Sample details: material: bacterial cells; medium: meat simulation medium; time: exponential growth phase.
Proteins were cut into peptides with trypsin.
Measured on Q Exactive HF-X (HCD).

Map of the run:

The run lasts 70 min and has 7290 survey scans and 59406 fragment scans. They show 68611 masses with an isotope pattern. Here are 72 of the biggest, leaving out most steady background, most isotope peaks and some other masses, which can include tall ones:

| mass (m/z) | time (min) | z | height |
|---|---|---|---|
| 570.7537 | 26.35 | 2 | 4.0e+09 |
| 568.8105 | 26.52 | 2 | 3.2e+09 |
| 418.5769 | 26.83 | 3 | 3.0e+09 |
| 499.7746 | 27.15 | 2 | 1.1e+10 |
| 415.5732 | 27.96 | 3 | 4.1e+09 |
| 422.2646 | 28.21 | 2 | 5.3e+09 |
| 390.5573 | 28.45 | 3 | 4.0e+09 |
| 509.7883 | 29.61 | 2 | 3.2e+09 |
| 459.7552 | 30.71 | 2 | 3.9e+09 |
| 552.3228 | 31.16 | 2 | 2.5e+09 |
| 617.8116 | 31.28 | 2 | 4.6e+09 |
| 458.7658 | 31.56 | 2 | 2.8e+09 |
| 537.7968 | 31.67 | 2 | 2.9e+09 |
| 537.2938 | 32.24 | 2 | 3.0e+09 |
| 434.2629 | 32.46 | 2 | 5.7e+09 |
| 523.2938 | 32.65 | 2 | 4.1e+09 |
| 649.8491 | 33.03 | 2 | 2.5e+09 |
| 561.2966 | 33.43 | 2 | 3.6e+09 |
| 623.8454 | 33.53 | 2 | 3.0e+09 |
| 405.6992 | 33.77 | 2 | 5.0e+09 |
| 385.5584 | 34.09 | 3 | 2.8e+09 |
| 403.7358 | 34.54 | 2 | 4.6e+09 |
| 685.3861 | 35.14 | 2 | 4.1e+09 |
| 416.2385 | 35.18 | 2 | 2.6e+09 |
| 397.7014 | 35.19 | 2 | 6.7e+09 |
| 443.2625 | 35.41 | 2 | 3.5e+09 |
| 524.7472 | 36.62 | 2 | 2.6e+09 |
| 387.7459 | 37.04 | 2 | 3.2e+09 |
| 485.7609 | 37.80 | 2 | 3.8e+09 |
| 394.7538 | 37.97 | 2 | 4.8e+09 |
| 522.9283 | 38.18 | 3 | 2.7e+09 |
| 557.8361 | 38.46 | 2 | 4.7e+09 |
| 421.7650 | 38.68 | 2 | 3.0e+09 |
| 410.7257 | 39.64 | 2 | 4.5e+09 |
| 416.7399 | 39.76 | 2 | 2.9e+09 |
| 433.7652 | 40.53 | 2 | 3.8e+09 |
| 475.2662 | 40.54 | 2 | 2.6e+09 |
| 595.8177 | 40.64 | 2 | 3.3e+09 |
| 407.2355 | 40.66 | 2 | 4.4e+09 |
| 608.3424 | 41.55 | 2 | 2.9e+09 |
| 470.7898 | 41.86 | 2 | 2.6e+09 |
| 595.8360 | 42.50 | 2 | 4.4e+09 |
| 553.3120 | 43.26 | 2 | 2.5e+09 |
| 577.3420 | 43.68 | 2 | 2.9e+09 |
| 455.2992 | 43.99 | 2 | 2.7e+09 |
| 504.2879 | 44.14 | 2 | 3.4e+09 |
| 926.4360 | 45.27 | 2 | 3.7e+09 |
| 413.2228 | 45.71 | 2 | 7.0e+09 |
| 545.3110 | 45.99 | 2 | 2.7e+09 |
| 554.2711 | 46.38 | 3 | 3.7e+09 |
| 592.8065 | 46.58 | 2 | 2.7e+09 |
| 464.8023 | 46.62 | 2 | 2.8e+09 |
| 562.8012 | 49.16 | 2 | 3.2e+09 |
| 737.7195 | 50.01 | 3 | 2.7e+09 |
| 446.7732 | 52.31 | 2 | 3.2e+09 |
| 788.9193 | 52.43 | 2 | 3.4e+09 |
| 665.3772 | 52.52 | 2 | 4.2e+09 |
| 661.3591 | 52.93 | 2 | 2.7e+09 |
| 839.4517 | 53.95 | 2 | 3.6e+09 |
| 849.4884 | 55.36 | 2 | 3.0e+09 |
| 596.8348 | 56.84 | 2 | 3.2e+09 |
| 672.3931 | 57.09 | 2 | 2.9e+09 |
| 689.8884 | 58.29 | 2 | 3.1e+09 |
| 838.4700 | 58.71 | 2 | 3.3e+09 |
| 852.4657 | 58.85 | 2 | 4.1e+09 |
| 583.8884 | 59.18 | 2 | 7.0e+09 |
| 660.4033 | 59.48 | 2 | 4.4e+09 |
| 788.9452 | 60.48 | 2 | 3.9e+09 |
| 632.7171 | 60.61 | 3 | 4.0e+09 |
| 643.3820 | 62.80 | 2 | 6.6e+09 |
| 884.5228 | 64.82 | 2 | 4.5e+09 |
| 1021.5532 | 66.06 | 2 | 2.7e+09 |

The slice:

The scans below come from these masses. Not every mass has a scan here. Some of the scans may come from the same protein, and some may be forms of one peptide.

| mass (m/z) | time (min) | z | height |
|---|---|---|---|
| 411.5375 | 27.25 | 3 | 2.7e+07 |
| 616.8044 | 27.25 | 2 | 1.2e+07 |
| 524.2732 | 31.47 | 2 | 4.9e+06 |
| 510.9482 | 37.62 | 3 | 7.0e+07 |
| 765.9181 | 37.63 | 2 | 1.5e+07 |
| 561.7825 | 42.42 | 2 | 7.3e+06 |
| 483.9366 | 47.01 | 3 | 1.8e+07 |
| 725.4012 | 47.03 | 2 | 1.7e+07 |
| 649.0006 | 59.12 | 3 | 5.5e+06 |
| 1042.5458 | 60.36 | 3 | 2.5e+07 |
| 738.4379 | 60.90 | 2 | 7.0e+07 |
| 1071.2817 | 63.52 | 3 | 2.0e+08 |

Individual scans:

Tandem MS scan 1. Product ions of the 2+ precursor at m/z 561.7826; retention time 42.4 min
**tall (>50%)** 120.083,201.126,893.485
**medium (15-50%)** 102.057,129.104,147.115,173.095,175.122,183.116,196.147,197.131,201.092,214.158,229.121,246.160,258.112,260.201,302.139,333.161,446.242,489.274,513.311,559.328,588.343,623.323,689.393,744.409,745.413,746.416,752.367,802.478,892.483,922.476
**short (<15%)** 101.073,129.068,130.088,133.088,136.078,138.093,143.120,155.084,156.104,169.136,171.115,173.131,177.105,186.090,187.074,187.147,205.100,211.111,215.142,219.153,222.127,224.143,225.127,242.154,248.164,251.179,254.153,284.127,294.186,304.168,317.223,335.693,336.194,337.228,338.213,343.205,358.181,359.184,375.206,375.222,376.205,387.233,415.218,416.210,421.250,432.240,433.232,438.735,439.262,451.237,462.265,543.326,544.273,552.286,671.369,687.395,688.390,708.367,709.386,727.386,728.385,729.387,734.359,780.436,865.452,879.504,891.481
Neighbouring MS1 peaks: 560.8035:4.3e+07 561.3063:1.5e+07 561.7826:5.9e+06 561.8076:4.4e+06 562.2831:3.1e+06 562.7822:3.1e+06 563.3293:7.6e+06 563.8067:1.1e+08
Candidate: AEGLEATFER
Confidence: 99%
Not ruled out: none found
Source protein: Aldose 1-epimerase family protein (CNY62_12145, A0A291KIQ8)
Fragment ions: imm(E) 102.057; imm(F) 120.083; a2 173.095; y1 175.122; b2 201.092; b3 258.112; EAT-H2O internal 284.127; EAT internal 302.139; y2 304.168; y7^2+ 433.232; y3 451.237; y4 552.286; y5 623.323; y6-H2O 734.359; y6 752.367; y7 865.452; y8 922.476

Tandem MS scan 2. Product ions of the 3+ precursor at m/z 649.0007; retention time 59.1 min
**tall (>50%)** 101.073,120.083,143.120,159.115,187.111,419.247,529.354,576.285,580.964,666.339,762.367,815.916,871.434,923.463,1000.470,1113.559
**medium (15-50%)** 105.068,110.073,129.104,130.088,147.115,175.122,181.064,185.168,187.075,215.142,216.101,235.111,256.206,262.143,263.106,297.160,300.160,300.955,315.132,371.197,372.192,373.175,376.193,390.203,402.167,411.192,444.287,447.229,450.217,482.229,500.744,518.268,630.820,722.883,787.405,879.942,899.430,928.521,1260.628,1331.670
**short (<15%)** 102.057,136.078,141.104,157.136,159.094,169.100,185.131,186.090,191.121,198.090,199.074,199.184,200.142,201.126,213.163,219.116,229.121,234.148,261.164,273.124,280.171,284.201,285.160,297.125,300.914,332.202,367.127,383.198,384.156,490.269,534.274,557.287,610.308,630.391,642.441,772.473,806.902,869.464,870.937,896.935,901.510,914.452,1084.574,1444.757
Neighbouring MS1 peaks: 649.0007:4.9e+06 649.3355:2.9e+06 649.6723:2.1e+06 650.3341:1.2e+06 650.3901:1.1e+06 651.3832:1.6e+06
Candidate: VSQGEIAFLTHWWQDK
Confidence: 99%
Not ruled out: none found
Source protein: Aldose 1-epimerase family protein (CNY62_12145, A0A291KIQ8)
Fragment ions: imm(Q) 101.073; imm(E) 102.057; imm(H) 110.073; imm(F) 120.083; y1-H2O 129.104; y1-NH3 130.088; y1 147.115; IA-CO internal 157.136; imm(W) 159.094; a2 159.115; b2-H2O 169.100; IA internal 185.131; QG internal 186.090; GE internal 187.075; b2 187.111; AF-CO internal 191.121; SQ-H2O internal 198.090; LT internal 215.142; SQ internal 216.101; AF internal 219.116; FL internal 261.164; y2 262.143; SQG internal 273.124; QGE-H2O internal 297.125; b3-H2O 297.160; GEI internal 300.160; QGE internal 315.132; IAF internal 332.202; GEIA internal 371.197; b4 372.192; y3-NH3 373.175; y3 390.203; SQGE internal 402.167; y6^2+ 450.217; y7^2+ 500.744; y8^2+ 557.287; y4 576.285; y9^2+ 630.820; y10^2+ 666.339; y11^2+ 722.883; y5 762.367; y12^2+ 787.405; y13-H2O^2+ 806.902; y13^2+ 815.916; y14-H2O^2+ 870.937; y14-NH3^2+ 871.434; y14^2+ 879.942; y6 899.430; y15-H2O^2+ 914.452; y15^2+ 923.463; y7 1000.470; y8 1113.559; y9 1260.628; y10 1331.670; y11 1444.757

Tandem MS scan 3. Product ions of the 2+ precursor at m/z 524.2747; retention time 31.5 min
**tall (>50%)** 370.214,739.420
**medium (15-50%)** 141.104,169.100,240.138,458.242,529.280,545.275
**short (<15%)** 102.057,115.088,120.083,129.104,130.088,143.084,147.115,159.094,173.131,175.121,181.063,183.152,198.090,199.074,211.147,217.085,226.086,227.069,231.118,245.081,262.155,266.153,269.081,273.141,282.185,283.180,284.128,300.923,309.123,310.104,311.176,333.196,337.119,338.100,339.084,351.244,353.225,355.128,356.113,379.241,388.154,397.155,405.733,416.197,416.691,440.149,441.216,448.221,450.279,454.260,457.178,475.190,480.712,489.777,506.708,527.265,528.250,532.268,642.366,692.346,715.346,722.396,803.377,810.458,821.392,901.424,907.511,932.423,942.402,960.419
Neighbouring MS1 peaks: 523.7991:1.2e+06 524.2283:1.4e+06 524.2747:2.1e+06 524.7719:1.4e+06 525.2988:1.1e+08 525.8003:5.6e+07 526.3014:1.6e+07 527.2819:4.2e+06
Candidate: RSELNDWK
Confidence: 85%
Not ruled out: none found
Source protein: Aldose 1-epimerase family protein (CNY62_12145, A0A291KIQ8)
Fragment ions: imm(E) 102.057; y1-H2O 129.104; y1-NH3 130.088; y1 147.115; imm(W) 159.094; y2 333.196; y3 448.221; b6 715.346; b7 901.424

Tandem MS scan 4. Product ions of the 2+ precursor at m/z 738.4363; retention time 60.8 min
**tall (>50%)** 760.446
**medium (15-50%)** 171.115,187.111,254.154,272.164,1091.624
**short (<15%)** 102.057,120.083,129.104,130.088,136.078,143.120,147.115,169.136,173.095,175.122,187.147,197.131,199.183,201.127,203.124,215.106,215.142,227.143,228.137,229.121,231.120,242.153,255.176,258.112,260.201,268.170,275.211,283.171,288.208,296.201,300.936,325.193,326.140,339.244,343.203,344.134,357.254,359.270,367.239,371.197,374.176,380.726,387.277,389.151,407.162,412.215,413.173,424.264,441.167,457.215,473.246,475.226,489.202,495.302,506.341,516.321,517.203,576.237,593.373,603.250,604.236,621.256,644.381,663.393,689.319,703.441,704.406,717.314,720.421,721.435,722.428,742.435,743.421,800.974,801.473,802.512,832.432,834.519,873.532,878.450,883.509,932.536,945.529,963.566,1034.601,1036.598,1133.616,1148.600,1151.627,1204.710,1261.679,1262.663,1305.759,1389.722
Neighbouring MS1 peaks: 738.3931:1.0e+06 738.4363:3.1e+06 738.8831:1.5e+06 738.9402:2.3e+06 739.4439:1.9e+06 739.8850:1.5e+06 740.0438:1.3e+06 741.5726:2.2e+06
Candidate: VATLGAELQSFVLK
Confidence: 99%
Not ruled out: none found
Source protein: Aldose 1-epimerase family protein (CNY62_12145, A0A291KIQ8)
Fragment ions: imm(E) 102.057; imm(F) 120.083; y1-H2O 129.104; y1-NH3 130.088; a2 143.120; y1 147.115; b2 171.115; LGA internal 242.153; b3-H2O 254.154; GAE internal 258.112; y2 260.201; b3 272.164; ATLG internal 343.203; y3 359.270; b4-H2O 367.239; ELQ internal 371.197; b5-H2O 424.264; b6-H2O 495.302; y4 506.341; y5 593.373; y12-H2O^2+ 644.381; y6-NH3 704.406; y6 721.435; y7 834.519; y8 963.566; y9 1034.601; y10 1091.624; y11 1204.710; y12 1305.759

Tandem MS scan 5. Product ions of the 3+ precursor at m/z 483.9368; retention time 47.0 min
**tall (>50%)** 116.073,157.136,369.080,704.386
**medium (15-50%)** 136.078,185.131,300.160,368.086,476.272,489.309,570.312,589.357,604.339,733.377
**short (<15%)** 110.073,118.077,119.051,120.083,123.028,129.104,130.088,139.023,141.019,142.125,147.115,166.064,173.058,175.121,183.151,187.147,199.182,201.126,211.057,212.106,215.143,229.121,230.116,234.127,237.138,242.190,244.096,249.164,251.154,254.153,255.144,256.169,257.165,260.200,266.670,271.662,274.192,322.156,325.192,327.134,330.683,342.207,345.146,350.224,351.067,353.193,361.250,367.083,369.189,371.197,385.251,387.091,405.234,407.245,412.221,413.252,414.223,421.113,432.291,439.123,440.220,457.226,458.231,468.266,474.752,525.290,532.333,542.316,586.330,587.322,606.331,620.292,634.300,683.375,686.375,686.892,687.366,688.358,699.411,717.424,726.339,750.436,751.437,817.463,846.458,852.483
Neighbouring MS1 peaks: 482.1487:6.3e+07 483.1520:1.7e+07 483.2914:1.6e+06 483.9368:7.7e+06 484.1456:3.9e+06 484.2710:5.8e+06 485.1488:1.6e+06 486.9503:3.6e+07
Candidate: LHVGYYLDGATLK
Confidence: 99%
Not ruled out: none found
Source protein: Aldose 1-epimerase family protein (CNY62_12145, A0A291KIQ8)
Fragment ions: imm(H) 110.073; y1-H2O 129.104; y1-NH3 130.088; imm(Y) 136.078; y1 147.115; GAT-H2O internal 212.106; GAT internal 230.116; y2-H2O 242.190; DGA internal 244.096; b2 251.154; y2 260.200; DGAT internal 345.146; b3 350.224; y3 361.250; b4 407.245; y4 432.291; HVGY internal 457.226; y5 489.309; a5 542.316; b5 570.312; y6-H2O 586.330; y6 604.339; y7-H2O 699.411; y7 717.424; b6 733.377; b7 846.458

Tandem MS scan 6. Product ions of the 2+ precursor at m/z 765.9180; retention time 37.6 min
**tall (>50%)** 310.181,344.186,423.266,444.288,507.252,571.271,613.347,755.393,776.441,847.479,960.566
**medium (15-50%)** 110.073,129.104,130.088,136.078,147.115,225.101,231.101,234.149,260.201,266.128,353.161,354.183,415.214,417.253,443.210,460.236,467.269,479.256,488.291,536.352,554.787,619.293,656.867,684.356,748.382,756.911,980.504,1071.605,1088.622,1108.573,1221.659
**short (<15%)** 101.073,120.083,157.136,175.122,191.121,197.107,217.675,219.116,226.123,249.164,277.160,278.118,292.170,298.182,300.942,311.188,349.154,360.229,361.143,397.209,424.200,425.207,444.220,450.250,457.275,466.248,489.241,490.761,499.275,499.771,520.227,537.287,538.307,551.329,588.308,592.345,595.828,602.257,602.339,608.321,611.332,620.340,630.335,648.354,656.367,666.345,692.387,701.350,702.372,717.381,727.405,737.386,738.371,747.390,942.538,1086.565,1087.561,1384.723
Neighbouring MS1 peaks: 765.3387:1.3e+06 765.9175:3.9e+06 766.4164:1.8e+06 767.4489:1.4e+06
Candidate: FASHQLAPQQIYK
Confidence: 99%
Not ruled out: none found
Source protein: Aldose 1-epimerase family protein (CNY62_12145, A0A291KIQ8)
Fragment ions: imm(Q) 101.073; imm(H) 110.073; imm(F) 120.083; y1-H2O 129.104; y1-NH3 130.088; imm(Y) 136.078; y1 147.115; a2 191.121; SH-CO internal 197.107; b2 219.116; SH internal 225.101; PQ internal 226.123; IY-CO internal 249.164; HQ internal 266.128; IY internal 277.160; y2-H2O 292.170; y2 310.181; SHQ internal 353.161; PQQ internal 354.183; a4 415.214; y3 423.266; ASHQ internal 424.200; b4 443.210; HQLA internal 450.250; SHQL internal 466.248; PQQI internal 467.269; b9^2+ 490.761; y4 551.329; b10^2+ 554.787; b5 571.271; b11^2+ 611.332; y10^2+ 613.347; PQQIY internal 630.335; y11-NH3^2+ 648.354; y11^2+ 656.867; b6-H2O 666.345; b6 684.356; y12^2+ 692.387; b7-H2O 737.386; b7-NH3 738.371; b7 755.393; precursor-H2O^2+ 756.911; y6 776.441; y7 847.479; y8 960.566; b9 980.504; y9-NH3 1071.605; y9 1088.622; b10 1108.573; b11 1221.659; b12 1384.723

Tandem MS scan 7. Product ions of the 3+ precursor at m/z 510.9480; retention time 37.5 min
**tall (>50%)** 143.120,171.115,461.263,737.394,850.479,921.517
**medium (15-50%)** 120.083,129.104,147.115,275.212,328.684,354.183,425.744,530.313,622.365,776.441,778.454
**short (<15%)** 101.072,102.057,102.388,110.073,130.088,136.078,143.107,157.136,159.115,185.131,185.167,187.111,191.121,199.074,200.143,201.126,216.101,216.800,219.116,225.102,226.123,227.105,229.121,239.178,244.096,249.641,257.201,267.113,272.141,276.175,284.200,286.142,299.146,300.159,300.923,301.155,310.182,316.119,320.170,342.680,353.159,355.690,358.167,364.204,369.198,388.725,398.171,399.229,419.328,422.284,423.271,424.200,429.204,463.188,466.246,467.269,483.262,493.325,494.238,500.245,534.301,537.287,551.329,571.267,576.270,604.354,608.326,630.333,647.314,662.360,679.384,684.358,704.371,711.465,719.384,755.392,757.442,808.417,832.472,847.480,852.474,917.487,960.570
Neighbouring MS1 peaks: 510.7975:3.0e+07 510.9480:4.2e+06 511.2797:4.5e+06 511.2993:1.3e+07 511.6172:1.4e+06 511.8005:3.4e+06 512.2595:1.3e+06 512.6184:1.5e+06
Same neutral mass as scan 6, in a different charge state and at about the same time. Shared peaks include that scan's b7, y1, y2, y3, y4, y6, y7 and y8.
Candidate: FASHQLAPQQIYK
Confidence: 99%
Not ruled out: none found
Source protein: Aldose 1-epimerase family protein (CNY62_12145, A0A291KIQ8)
Fragment ions: imm(Q) 101.072; imm(H) 110.073; imm(F) 120.083; y1-H2O 129.104; y1-NH3 130.088; imm(Y) 136.078; y1 147.115; a2 191.121; b2 219.116; b5^2+ 286.142; y2 310.182; b6^2+ 342.680; b7-H2O^2+ 369.198; y6^2+ 388.725; y3 423.271; y4-NH3 534.301; y4 551.329; b5 571.267; y5-NH3 662.360; y5 679.384; b6 684.358; b7-H2O 737.394; b7 755.392; y6 776.441; y7 847.480; y8 960.570
Likely co-fragmented peptide: VALDEAFKK, charge 2, m/z 510.80; its peaks: b2 171.115; y2 275.212; b3 284.200; b4 399.229; y3 422.284; y5 622.365; y7 850.479; y8 921.517

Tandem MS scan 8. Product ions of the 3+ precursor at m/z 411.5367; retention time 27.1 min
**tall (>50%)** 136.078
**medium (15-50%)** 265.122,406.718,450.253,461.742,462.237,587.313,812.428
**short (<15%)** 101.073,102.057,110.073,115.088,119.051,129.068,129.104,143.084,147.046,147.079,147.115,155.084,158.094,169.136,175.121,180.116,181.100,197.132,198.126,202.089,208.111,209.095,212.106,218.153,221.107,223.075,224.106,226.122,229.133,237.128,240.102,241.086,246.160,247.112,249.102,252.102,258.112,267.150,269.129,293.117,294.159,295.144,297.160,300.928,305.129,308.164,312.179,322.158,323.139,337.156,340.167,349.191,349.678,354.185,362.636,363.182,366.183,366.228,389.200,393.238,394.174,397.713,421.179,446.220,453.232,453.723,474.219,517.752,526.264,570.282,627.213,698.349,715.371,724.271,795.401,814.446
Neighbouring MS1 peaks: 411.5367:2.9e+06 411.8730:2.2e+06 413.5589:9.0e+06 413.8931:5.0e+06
Candidate: YEQPQHGFAR
Confidence: 99%
Not ruled out: none found
Source protein: Aldose 1-epimerase family protein (CNY62_12145, A0A291KIQ8)
Fragment ions: imm(Q) 101.073; imm(E) 102.057; imm(H) 110.073; imm(Y) 136.078; y1-NH3 158.094; y1 175.121; QP-CO internal 198.126; QP internal 226.122; y2-NH3 229.133; EQ-H2O internal 240.102; y2 246.160; EQ internal 258.112; a2 265.122; b2 293.117; y5^2+ 294.159; y6-NH3^2+ 349.678; QPQ internal 354.185; PQH internal 363.182; y7^2+ 406.718; b3 421.179; y4 450.253; y8-NH3^2+ 462.237; y9-H2O^2+ 526.264; y5-NH3 570.282; y5 587.313; y6-NH3 698.349; y6 715.371; y7-NH3 795.401; y7 812.428

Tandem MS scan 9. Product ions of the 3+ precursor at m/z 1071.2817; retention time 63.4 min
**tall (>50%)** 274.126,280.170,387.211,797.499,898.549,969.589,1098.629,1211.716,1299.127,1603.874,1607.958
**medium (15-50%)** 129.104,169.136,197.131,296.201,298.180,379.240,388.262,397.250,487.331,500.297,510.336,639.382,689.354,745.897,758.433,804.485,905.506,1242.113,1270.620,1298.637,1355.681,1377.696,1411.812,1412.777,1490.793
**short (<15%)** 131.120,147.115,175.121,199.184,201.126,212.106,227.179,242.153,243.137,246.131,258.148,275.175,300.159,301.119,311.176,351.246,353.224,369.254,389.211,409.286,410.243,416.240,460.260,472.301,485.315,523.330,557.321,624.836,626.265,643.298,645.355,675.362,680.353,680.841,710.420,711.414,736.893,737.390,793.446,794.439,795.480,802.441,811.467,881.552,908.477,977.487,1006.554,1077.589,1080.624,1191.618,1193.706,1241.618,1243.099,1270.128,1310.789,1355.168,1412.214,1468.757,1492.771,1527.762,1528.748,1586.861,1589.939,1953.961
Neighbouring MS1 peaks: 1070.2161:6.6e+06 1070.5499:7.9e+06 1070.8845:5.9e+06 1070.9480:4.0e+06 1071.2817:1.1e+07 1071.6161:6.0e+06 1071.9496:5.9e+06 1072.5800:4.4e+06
Candidate: no peptide assigned

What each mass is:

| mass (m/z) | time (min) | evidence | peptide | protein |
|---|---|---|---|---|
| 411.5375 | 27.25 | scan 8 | YEQPQHGFAR | Aldose 1-epimerase family protein (A0A291KIQ8) |
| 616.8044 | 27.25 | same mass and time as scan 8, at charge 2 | YEQPQHGFAR | Aldose 1-epimerase family protein (A0A291KIQ8) |
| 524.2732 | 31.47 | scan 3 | RSELNDWK | Aldose 1-epimerase family protein (A0A291KIQ8) |
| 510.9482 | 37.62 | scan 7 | FASHQLAPQQIYK | Aldose 1-epimerase family protein (A0A291KIQ8) |
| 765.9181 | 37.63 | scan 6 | FASHQLAPQQIYK | Aldose 1-epimerase family protein (A0A291KIQ8) |
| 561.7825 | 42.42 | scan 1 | AEGLEATFER | Aldose 1-epimerase family protein (A0A291KIQ8) |
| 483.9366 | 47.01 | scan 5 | LHVGYYLDGATLK | Aldose 1-epimerase family protein (A0A291KIQ8) |
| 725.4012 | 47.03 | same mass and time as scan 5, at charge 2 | LHVGYYLDGATLK | Aldose 1-epimerase family protein (A0A291KIQ8) |
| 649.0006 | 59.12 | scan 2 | VSQGEIAFLTHWWQDK | Aldose 1-epimerase family protein (A0A291KIQ8) |
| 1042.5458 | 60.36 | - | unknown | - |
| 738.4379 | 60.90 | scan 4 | VATLGAELQSFVLK | Aldose 1-epimerase family protein (A0A291KIQ8) |
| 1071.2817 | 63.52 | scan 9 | unknown | - |

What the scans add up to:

- Scans 1, 2, 3, 4, 5, 6, 7 and 8: 7 peptides of Aldose 1-epimerase family protein (CNY62_12145, A0A291KIQ8). These scans cover residues 7-14, 17-32, 88-97, 123-136, 177-186, 220-232 and 379-391 of its 399 residues.